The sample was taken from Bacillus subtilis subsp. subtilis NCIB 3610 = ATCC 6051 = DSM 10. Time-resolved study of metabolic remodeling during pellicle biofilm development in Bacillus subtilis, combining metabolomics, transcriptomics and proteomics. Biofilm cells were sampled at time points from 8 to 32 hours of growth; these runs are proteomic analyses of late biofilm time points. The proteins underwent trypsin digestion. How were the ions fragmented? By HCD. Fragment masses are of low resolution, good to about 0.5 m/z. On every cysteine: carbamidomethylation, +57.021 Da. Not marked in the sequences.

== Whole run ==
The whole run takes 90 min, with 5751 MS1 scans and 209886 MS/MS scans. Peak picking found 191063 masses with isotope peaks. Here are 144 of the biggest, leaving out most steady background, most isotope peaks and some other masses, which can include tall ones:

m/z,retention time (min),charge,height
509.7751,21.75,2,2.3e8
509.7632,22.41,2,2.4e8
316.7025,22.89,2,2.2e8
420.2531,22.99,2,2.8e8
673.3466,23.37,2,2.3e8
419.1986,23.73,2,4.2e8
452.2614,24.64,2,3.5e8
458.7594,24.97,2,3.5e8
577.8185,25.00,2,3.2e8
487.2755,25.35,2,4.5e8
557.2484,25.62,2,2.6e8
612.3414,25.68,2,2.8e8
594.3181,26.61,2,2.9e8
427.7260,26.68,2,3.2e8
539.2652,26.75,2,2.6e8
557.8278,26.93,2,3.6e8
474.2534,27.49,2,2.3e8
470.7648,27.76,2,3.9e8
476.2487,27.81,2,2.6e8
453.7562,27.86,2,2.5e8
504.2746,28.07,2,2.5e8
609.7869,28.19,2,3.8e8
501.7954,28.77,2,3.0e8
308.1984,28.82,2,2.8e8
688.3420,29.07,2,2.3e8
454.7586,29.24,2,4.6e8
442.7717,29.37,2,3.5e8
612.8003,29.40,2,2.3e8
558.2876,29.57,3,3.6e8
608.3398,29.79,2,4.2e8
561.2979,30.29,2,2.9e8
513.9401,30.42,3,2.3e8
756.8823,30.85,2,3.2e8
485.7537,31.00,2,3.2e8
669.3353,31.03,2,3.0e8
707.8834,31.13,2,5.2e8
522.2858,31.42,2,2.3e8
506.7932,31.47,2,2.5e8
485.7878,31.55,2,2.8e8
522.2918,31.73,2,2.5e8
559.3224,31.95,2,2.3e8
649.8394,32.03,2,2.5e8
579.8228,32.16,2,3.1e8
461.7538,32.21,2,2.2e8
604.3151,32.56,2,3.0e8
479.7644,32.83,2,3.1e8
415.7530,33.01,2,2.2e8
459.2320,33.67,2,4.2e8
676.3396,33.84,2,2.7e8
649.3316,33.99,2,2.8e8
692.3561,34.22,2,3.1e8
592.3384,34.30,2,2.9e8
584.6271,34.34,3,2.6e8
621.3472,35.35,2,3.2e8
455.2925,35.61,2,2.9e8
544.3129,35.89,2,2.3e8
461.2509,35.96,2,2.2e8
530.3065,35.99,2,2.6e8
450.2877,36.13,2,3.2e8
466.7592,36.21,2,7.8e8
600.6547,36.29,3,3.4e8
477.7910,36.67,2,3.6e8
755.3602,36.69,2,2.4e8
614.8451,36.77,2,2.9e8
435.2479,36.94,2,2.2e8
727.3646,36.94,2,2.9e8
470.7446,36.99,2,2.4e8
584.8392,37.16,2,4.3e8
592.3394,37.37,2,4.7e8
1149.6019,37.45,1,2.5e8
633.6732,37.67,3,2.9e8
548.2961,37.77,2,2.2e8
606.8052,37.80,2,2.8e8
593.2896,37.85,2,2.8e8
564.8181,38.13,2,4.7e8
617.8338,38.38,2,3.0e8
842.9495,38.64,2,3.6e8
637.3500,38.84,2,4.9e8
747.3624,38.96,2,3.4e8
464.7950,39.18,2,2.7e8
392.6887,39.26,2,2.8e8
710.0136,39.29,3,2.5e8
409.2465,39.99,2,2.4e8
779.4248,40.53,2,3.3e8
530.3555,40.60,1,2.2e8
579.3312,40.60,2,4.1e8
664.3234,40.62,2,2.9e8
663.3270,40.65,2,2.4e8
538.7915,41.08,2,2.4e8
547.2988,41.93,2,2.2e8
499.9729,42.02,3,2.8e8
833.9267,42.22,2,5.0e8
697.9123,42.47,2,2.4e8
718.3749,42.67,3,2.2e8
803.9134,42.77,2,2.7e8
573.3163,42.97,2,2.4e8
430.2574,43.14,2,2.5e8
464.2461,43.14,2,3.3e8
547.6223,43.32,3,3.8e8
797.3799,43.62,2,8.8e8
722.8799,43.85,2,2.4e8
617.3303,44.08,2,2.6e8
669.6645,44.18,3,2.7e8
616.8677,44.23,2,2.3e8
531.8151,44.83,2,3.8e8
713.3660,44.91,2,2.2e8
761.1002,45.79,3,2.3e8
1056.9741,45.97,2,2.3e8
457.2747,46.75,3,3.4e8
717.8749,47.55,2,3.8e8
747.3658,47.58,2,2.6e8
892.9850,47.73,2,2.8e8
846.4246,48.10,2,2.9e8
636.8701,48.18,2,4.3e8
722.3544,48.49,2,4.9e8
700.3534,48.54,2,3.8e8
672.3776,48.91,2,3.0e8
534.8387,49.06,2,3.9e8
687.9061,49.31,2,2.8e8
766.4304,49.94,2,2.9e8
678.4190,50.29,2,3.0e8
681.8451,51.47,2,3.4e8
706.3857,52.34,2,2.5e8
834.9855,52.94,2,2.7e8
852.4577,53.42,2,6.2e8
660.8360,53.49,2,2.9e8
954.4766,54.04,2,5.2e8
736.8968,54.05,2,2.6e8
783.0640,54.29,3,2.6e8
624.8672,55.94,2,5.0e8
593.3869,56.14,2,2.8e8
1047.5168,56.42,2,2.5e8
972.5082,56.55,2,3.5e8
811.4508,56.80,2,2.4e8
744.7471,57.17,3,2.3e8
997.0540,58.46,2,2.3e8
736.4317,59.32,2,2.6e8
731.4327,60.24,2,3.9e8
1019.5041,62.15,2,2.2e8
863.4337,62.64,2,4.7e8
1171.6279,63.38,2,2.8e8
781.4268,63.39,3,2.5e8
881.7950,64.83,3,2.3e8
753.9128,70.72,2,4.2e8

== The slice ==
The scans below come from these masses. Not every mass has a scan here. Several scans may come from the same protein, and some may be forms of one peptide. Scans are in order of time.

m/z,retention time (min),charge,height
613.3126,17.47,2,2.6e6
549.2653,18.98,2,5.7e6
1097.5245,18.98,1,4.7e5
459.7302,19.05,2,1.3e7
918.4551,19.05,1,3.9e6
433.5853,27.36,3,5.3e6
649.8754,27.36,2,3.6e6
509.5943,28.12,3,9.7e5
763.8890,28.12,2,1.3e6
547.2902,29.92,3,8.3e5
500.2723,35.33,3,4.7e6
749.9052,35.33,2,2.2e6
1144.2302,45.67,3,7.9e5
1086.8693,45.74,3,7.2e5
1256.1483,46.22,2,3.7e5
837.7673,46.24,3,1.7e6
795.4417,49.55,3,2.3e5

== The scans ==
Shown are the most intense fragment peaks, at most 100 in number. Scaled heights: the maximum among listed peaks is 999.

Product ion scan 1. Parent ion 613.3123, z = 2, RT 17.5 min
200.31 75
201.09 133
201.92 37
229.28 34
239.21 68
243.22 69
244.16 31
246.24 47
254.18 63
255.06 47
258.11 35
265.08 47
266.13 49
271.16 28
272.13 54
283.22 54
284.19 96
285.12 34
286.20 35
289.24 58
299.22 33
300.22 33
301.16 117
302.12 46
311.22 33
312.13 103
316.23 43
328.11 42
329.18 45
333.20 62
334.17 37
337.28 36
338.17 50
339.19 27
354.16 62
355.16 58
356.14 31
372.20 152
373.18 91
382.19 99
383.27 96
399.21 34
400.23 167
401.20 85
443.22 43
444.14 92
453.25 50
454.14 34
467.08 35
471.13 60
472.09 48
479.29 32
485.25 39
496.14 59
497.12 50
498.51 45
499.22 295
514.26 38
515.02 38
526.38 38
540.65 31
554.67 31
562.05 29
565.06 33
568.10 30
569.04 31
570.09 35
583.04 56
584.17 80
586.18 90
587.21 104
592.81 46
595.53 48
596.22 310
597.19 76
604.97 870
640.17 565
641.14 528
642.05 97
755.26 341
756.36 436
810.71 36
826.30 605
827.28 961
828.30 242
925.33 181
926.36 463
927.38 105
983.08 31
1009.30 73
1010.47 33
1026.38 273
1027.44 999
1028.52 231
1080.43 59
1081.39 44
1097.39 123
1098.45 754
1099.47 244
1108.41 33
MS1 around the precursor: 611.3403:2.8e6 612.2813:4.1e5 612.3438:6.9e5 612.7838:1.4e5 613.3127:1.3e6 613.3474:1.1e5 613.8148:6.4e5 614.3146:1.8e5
Annotated peaks:
* 826.30 = y8
* 640.17 = y6
* 755.26 = y7
* 1026.38 = y10
* 925.33 = y9
* 400.23 = b4
* 372.20 = a4
* 1097.39 = y11
* 301.16 = b3
* 382.19 = b4-18
* 284.19 = b3-17
* 586.18 = b6
* 333.20 = y3
* 471.13 = b5
* 496.14 = y4
* 1080.43 = y11-17
* 453.25 = b5-18
* 1081.39 = y11-17+i
* 443.22 = a5
Possible identities: {"KATVADGSYSAR": 0.99}
From: Bacillopeptidase F (bpr, P16397)

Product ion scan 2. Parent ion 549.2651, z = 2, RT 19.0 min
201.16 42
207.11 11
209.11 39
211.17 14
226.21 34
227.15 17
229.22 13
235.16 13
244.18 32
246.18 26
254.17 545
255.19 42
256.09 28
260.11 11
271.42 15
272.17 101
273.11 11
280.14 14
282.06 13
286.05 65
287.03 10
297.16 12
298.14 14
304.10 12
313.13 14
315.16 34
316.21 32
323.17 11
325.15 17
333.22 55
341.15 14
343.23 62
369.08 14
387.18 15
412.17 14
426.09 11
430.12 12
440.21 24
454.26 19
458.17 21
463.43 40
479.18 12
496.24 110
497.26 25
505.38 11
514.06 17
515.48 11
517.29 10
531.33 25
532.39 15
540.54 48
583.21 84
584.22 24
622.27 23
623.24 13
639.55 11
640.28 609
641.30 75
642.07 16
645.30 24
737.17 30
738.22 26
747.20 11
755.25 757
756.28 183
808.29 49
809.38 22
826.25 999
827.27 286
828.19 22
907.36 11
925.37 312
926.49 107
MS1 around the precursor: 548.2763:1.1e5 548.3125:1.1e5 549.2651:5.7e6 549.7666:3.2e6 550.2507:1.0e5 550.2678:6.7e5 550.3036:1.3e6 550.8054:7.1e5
Against scan 1, the neutral mass is about 128.09 Da lighter. Recurring here: that scan's y3, y4, y6, y7, y8 and y9. Moved by the same mass: that scan's b4 to 272.17 (b3 here), b5 to 343.23 (b4 here), b6 to 458.17 (b5 here).
Annotated peaks:
* 826.25 = y8
* 755.25 = y7
* 640.28 = y6
* 254.17 = b3-18
* 925.37 = y9
* 827.27 = y8+i
* 756.28 = y7+i
* 496.24 = y4
* 926.49 = y9+i
* 272.17 = b3
* 583.21 = y5
* 641.30 = y6+i
* 343.23 = b4
* 333.22 = y3
* 808.29 = y8-18
* 244.18 = a3
* 246.18 = y2
* 440.21 = b5-18
* 622.27 = y6-18
* 458.17 = b5
Possible identities: {"ATVADGSYSAR": 0.99}
From: Bacillopeptidase F (bpr, P16397)

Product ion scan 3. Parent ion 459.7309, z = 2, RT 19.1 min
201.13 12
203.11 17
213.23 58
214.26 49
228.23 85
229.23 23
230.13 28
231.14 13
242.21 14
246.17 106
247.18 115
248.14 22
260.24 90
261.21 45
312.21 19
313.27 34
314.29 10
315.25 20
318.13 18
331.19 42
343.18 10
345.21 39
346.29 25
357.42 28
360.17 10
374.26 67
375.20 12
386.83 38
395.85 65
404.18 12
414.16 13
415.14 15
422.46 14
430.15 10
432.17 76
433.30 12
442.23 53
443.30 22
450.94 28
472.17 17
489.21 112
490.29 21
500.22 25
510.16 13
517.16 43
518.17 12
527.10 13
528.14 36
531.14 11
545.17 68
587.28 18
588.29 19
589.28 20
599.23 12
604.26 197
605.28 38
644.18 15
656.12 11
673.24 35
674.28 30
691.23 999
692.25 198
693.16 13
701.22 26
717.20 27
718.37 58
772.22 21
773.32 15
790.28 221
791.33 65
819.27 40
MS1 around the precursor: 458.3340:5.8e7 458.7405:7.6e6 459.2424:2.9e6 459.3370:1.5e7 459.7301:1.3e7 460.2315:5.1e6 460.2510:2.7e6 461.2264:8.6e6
Annotated peaks:
* 691.23 = y6
* 790.28 = y7
* 692.25 = y6+i
* 604.26 = y5
* 489.21 = y4
* 260.24 = y2
* 228.23 = b3
* 545.17 = b6
* 374.26 = y3
* 791.33 = y7+i
* 605.28 = y5+i
* 673.24 = y6-18
* 490.29 = y4+i
* 315.25 = b4
* 375.20 = y3+i
Possible identities: {"GAVSDDNLK": 0.99}
From: Bacillopeptidase F (bpr, P16397)

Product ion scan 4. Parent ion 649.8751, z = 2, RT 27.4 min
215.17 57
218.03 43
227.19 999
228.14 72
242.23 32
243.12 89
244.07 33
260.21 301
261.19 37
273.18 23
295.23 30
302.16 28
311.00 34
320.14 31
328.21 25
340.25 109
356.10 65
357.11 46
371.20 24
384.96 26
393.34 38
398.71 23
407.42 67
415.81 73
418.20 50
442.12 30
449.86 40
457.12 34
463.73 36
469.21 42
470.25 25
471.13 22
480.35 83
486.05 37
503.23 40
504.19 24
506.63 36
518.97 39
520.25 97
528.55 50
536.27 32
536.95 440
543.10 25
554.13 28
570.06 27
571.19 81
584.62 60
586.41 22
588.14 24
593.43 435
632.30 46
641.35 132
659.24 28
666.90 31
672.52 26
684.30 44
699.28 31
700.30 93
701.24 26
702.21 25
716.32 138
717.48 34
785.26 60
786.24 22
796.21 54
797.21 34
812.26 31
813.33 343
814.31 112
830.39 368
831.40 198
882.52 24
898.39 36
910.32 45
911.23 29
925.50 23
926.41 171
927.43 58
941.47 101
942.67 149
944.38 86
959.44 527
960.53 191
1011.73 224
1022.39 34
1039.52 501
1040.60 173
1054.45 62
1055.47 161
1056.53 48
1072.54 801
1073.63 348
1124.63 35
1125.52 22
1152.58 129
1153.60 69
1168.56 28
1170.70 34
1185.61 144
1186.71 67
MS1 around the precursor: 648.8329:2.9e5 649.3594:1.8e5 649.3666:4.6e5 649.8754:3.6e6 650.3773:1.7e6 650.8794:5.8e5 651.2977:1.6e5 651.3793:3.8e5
Annotated peaks:
* 227.19 = b2
* 1072.54 = y9
* 959.44 = y8
* 1039.52 = b9
* 536.95 = y9^2
* 593.43 = y10^2
* 830.39 = y7
* 1073.63 = y9+i
* 260.21 = y2
* 831.40 = y7+i
* 960.53 = y8+i
* 1040.60 = b9+i
* 1055.47 = y9-17
* 1185.61 = y10
* 716.32 = y6
* 1152.58 = b10
* 340.25 = b3
* 941.47 = y8-18
* 520.25 = b9^2
* 243.12 = y2-17
* 480.35 = y8^2
* 1153.60 = b10+i
* 1186.71 = y10+i
* 1056.53 = y9-17+i
* 469.21 = b4
* 503.23 = y4
* 1124.63 = a10
* 1022.39 = b9-17
* 717.48 = y6+i
* 1168.56 = y10-17
* 882.52 = a8
* 371.20 = y3-18
Possible identities: {"ILLENGRNEIK": 0.99}
From: Bacillopeptidase F (bpr, P16397)

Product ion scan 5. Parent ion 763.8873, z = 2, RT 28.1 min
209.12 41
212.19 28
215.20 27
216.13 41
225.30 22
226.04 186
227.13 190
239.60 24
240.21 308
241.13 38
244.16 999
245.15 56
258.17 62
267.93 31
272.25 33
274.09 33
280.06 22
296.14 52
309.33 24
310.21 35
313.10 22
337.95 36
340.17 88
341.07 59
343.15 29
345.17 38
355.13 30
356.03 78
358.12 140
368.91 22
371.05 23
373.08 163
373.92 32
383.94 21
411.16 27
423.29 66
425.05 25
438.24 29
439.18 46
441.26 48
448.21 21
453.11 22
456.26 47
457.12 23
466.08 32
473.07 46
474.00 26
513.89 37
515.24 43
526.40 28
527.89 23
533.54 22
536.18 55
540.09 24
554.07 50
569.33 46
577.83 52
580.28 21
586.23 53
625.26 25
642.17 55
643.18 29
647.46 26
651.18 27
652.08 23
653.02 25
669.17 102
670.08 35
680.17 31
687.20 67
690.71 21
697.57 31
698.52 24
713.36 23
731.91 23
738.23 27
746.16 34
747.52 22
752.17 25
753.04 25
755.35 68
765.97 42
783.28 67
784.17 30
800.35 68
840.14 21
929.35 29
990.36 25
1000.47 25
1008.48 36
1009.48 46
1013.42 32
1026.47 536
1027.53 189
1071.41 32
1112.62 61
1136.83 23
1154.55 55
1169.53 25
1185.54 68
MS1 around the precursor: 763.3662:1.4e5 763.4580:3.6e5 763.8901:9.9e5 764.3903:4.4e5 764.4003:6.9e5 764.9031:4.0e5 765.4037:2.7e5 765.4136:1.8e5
Annotated peaks:
* 244.16 = y2
* 1026.47 = y9
* 227.13 = y2-17 or b2-17
* 1027.53 = y9+i
* 226.04 = b2-18 or y2-18
* 373.08 = b3
* 358.12 = y3
* 669.17 = y6-18
* 340.17 = y3-18
* 356.03 = b3-17
* 800.35 = y7
* 687.20 = y6
* 1154.55 = y10
* 586.23 = y5
* 1009.48 = y9-17
* 1008.48 = y9-18
* 670.08 = y6-18+i
* 373.92 = b3+i
* 929.35 = y8
* 1169.53 = b10
* 580.28 = b5-18
Possible identities: {"DQEKPELTLDNPK": 0.99}
From: Bacillopeptidase F (bpr, P16397)

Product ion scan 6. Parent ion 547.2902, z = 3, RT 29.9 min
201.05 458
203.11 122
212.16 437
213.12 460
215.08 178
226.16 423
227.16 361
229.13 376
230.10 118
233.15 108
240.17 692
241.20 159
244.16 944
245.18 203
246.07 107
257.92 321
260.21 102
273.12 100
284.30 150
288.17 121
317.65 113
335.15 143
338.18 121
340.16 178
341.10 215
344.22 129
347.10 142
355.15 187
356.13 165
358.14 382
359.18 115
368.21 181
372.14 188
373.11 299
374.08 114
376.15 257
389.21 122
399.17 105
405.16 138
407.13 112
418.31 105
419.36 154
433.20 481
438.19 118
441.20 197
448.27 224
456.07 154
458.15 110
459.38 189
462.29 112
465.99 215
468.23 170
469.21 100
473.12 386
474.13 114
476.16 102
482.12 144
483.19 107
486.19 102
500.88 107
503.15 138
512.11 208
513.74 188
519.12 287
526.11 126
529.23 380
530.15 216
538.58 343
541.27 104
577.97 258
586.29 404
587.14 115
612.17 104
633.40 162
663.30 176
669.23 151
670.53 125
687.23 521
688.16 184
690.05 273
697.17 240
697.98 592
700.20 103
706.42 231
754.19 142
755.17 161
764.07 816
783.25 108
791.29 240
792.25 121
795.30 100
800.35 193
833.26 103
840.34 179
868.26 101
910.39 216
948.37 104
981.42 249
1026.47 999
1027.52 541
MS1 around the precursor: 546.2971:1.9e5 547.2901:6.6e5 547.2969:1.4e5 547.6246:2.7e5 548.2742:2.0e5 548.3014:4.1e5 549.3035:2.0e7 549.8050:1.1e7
Against scan 5, the neutral mass is about 113.09 Da heavier. Recurring here: scan 5's y2, y3, y5, y6, y7 and y9. Shifted by that mass: scan 5's b3 to 486.19 (b4 here).
Annotated peaks:
* 1026.47 = y9
* 244.16 = y2
* 764.07 = y13^2
* 1027.52 = y9+i
* 687.23 = y6
* 201.05 = a2
* 226.16 = y2-18
* 586.29 = y5
* 473.12 = y4
* 358.14 = y3
* 229.13 = b2
* 577.97 = y10^2
* 706.42 = y12^2
* 341.10 = y3-17
* 800.35 = y7
* 513.74 = y9^2
* 688.16 = y6+i
* 840.34 = b7
* 340.16 = y3-18 or b3-17
* 359.18 = y3+i
* 587.14 = y5+i
* 474.13 = y4+i
* 486.19 = b4
Possible identities: {"LDQEKPELTLDNPK": 0.99}
From: Bacillopeptidase F (bpr, P16397)

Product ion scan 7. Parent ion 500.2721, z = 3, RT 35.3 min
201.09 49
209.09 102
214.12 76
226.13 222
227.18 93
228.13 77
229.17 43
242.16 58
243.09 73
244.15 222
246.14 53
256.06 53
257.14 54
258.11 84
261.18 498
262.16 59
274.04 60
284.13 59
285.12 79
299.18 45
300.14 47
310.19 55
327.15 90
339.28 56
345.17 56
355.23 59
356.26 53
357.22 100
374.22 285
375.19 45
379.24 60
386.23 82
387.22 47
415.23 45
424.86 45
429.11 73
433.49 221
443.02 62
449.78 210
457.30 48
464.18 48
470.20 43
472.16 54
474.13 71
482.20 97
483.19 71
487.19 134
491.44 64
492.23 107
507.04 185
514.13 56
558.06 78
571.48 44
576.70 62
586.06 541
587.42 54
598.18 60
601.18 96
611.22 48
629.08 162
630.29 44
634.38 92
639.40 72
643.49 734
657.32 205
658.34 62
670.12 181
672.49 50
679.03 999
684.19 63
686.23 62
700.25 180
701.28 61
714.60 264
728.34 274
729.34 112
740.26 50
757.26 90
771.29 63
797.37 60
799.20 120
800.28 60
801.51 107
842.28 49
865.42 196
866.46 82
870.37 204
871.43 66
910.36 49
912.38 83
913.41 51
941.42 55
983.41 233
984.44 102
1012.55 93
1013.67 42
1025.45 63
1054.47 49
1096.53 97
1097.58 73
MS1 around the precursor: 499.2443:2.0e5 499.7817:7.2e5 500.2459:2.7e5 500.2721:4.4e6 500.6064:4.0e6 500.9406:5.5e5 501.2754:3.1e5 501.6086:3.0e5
Annotated peaks:
* 679.03 = y13^2
* 643.49 = y12^2
* 586.06 = y11^2
* 261.18 = y2
* 374.22 = y3
* 728.34 = y7
* 714.60 = y14^2
* 433.49 = y8^2
* 657.32 = y6
* 865.42 = y8
* 507.04 = y9^2 or b11^2
* 487.19 = y4
* 729.34 = y7+i
* 1096.53 = y10-17
* 1012.55 = y9
* 634.38 = y12-18^2 or b7
* 866.46 = y8+i
* 386.23 = b8^2
* 214.12 = b3
* 243.09 = y2-18
* 1097.58 = y10-17+i
* 771.29 = b8
* 658.34 = y6+i
* 842.28 = b9
* 375.19 = y3+i
* 1013.67 = y9+i
Possible identities: {"AAADGTFHAGIILNK": 0.99}
From: Bacillopeptidase F (bpr, P16397)

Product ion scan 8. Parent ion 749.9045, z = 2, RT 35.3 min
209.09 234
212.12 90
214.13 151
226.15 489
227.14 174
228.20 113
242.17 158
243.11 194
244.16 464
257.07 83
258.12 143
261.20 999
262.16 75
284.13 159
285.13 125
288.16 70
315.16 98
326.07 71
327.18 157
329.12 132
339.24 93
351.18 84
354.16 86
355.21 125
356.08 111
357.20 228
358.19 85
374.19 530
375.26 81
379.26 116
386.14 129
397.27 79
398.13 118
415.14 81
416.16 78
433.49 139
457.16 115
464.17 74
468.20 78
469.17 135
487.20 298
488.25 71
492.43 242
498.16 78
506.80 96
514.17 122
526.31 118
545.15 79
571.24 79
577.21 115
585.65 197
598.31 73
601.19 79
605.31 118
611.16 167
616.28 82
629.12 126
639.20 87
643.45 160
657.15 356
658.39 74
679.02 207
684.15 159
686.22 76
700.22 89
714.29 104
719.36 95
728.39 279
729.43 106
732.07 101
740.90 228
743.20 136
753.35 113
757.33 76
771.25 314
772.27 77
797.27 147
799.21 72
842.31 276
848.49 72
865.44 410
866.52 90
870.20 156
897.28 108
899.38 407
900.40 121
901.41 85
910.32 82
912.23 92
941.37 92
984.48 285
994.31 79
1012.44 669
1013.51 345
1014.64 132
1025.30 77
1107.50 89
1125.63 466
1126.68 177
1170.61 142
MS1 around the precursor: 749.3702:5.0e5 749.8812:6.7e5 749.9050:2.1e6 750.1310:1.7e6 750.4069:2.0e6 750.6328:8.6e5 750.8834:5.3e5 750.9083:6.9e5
Same neutral mass as scan 7, in a different charge state and at about the same time. Recurring here: that scan's b9, y2, y3, y7, y8, y12^2, y13^2 and y14^2.
Annotated peaks:
* 261.20 = y2
* 1012.44 = y9 or b11
* 374.19 = y3
* 1125.63 = b12
* 865.44 = y8
* 899.38 = b10
* 771.25 = b8
* 487.20 = b6 or y4
* 728.39 = y7
* 842.31 = b9
* 740.90 = prec-18^2
* 357.20 = y3-17
* 679.02 = y13^2
* 243.11 = y2-18
* 1126.68 = b12+i
* 643.45 = y12^2
* 214.13 = b3
* 1170.61 = y11
* 469.17 = b6-18
* 329.12 = b4
* 386.14 = b5
* 900.40 = b10+i
* 753.35 = b8-18
* 729.43 = y7+i
* 714.29 = y14^2
* 506.80 = y9^2 or b11^2
* 866.52 = y8+i
* 1107.50 = b12-18
* 616.28 = b7-18
* 375.26 = y3+i
* 994.31 = b11-18
* 772.27 = b8+i
* 848.49 = y8-17
Possible identities: {"AAADGTFHAGIILNK": 0.99}
From: Bacillopeptidase F (bpr, P16397)

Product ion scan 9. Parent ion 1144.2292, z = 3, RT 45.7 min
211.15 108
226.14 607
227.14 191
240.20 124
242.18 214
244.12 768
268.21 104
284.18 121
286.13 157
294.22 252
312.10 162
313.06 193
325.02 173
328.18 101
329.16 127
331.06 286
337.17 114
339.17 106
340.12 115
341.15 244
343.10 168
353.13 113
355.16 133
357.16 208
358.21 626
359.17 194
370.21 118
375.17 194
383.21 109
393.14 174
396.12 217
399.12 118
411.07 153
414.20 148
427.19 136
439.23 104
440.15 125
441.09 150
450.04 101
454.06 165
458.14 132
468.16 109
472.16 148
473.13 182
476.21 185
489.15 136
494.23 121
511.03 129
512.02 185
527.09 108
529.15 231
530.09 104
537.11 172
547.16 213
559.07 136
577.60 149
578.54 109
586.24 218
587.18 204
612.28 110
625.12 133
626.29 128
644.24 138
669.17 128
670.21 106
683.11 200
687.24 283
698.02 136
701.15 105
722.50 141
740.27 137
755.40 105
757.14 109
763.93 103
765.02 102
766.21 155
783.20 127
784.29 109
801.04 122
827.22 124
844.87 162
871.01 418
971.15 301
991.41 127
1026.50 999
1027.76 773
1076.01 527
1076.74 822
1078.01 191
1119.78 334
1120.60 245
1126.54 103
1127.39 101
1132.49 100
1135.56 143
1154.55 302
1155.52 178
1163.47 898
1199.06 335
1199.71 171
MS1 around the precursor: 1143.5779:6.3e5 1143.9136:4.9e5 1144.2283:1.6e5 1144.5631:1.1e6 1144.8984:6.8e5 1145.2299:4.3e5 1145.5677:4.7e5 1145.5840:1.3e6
Against scan 6, this peptide measures about 1790.82 Da heavier. The peaks in common include that scan's y2, y3, y4, y5, y6 and y9.
Annotated peaks:
* 1026.50 = y9
* 1163.47 = y21^2
* 1027.76 = y18^2
* 244.12 = y2
* 358.21 = y3
* 226.14 = y2-18 or b3-18
* 1076.01 = y19^2
* 871.01 = y15^2
* 1199.06 = y22^2
* 1119.78 = y20^2
* 1154.55 = y10
* 971.15 = y17^2
* 331.06 = b4
* 687.24 = y6
* 341.15 = y3-17
* 529.15 = b6-18
* 586.24 = y5
* 547.16 = b6
* 359.17 = y3+i
* 313.06 = b4-18
* 473.13 = y4
* 1155.52 = y10+i
* 340.12 = y3-18
* 530.09 = b6-18+i
Possible identities: {"ATASTDNGTTDASSPITVTLDQEKPELTLDNPK": 0.99}
From: Bacillopeptidase F (bpr, P16397)

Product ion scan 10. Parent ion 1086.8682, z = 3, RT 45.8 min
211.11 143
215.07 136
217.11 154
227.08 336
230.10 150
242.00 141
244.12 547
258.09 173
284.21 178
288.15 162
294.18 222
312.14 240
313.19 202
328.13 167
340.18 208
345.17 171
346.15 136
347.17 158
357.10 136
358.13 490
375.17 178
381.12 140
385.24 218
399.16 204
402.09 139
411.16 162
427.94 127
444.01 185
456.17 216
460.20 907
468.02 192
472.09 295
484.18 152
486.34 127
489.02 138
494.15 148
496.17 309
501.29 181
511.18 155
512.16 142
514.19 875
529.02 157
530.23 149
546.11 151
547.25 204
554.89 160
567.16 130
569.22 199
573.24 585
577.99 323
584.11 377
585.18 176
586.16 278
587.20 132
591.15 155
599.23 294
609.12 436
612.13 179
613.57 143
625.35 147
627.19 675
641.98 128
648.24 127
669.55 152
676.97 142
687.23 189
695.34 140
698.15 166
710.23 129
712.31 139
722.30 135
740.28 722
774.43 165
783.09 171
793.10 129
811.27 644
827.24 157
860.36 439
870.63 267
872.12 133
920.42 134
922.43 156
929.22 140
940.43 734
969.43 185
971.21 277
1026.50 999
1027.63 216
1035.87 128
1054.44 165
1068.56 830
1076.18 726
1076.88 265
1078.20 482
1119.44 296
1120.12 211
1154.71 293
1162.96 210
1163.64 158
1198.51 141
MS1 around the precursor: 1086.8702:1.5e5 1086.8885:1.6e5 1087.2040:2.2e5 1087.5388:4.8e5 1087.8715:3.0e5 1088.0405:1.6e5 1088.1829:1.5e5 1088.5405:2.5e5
Against scan 9, this peptide measures about 172.08 Da lighter. The peaks in common include that scan's y2, y3, y6, y9, y17^2 and y19^2. Moved by the same mass: that scan's b6 to 375.17 (b4 here).
Annotated peaks:
* 1026.50 = y9
* 1076.18 = y19^2
* 244.12 = y2
* 358.13 = y3
* 227.08 = y2-17
* 577.99 = y10^2
* 472.09 = b5-17
* 971.21 = y17^2
* 456.17 = y4-17
* 340.18 = y3-18
* 569.22 = y5-17
* 687.23 = y6
* 375.17 = b4
* 546.11 = b6
* 1198.51 = y22^2
* 357.10 = b4-18
* 920.42 = y16^2
* 710.23 = b15^2
Possible identities: {"ASTDNGTTDASSPITVTLDQEKPELTLDNPK": 0.99}
From: Bacillopeptidase F (bpr, P16397)

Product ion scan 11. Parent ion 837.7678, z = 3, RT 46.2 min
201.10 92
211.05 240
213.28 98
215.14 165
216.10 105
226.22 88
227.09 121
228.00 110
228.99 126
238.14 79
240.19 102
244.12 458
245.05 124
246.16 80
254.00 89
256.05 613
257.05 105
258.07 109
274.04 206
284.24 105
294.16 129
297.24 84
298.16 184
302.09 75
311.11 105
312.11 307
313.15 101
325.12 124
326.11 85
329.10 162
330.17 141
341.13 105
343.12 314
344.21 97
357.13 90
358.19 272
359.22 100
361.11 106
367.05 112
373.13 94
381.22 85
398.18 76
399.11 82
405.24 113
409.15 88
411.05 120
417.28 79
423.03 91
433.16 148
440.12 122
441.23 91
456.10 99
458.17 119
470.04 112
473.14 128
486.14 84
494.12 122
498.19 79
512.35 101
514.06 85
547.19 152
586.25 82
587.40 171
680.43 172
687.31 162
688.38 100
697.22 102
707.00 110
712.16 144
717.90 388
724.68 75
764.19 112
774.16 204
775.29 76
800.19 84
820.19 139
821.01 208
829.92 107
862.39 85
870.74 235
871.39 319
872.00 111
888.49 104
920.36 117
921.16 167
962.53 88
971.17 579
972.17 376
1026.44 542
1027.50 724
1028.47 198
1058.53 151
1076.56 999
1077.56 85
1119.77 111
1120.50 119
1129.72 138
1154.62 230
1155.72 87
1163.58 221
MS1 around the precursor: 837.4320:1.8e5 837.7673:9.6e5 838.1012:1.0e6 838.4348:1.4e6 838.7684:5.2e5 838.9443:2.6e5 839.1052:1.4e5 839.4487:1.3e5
Compared with scan 10, this peptide measures about 747.30 Da lighter. The peaks in common include scan 10's y2, y3, y6, y9, y16^2, y17^2 and y19^2.
Annotated peaks:
* 1076.56 = y19^2
* 1027.50 = y18^2
* 256.05 = b3-18
* 971.17 = y17^2
* 1026.44 = y9
* 244.12 = y2
* 717.90 = y19^3
* 871.39 = y15^2
* 343.12 = b4-18
* 358.19 = y3
* 1154.62 = y10
* 274.04 = b3
* 687.31 = y6
* 473.14 = y4
* 440.12 = b5-18
* 227.09 = y2-17
* 458.17 = b5
* 920.36 = y16^2
* 1119.77 = y20^2
* 361.11 = b4
* 341.13 = y3-17
* 1155.72 = y10+i
* 586.25 = y5
Possible identities: {"DASSPITVTLDQEKPELTLDNPK": 0.99}
From: Bacillopeptidase F (bpr, P16397)

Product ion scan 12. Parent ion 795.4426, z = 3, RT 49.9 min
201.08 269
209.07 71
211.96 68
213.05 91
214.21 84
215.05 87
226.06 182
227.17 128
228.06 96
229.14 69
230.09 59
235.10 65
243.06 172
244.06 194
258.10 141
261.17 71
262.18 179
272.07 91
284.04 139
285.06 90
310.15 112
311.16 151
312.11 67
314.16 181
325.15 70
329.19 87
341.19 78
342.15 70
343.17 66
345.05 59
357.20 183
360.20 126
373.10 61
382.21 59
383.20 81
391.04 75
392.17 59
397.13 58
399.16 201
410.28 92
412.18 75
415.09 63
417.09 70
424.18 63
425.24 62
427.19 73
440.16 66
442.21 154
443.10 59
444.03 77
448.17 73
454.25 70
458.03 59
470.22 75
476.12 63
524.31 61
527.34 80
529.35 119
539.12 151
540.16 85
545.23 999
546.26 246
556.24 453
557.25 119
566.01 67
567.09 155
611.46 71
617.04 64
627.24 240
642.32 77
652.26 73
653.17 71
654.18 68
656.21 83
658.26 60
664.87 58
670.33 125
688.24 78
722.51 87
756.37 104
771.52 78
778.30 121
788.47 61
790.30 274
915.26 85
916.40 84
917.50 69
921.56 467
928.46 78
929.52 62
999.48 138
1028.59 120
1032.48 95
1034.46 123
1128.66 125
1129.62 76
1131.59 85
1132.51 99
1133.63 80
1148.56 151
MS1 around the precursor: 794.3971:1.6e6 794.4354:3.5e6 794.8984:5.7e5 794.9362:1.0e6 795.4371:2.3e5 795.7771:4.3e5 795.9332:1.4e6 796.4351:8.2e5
Annotated peaks:
* 545.23 = y5
* 546.26 = y5+i
* 244.06 = y2-18
* 262.18 = y2
* 442.21 = b4
* 311.16 = b3-18
* 1128.66 = y21^2
* 1028.59 = y10 or y19^2
* 529.35 = a5
* 1032.48 = b9
* 329.19 = b3
* 656.21 = b6
* 771.52 = y7
* 391.04 = y3
* 448.17 = y4
* 658.26 = y6
* 443.10 = b4+i
Possible identities: {"KTVIDVNFDKPVISGLIPGEDK": 0.99}
From: Bacillopeptidase F (bpr, P16397)

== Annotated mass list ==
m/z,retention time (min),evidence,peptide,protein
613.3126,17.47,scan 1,KATVADGSYSAR,bpr
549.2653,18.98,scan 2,ATVADGSYSAR,bpr
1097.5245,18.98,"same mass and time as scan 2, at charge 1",ATVADGSYSAR,bpr
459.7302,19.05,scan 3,GAVSDDNLK,bpr
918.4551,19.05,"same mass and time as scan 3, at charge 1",GAVSDDNLK,bpr
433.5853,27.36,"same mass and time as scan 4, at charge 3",ILLENGRNEIK,bpr
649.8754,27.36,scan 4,ILLENGRNEIK,bpr
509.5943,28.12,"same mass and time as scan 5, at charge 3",DQEKPELTLDNPK,bpr
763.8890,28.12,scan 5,DQEKPELTLDNPK,bpr
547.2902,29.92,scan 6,LDQEKPELTLDNPK,bpr
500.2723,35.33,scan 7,AAADGTFHAGIILNK,bpr
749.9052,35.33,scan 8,AAADGTFHAGIILNK,bpr
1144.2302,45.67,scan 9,ATASTDNGTTDASSPITVTLDQEKPELTLDNPK,bpr
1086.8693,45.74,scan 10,ASTDNGTTDASSPITVTLDQEKPELTLDNPK,bpr
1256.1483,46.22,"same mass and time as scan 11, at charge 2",DASSPITVTLDQEKPELTLDNPK,bpr
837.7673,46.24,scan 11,DASSPITVTLDQEKPELTLDNPK,bpr
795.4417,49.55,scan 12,KTVIDVNFDKPVISGLIPGEDK,bpr

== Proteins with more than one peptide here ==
- Scans 1, 2, 3, 4, 5, 6, 7, 8, 9, 10, 11 and 12: 11 peptides of Bacillopeptidase F (bpr, P16397). These scans cover residues 1199-1213, 1220-1252, 1266-1274, 1282-1304 and 1318-1339 of its 1433 residues.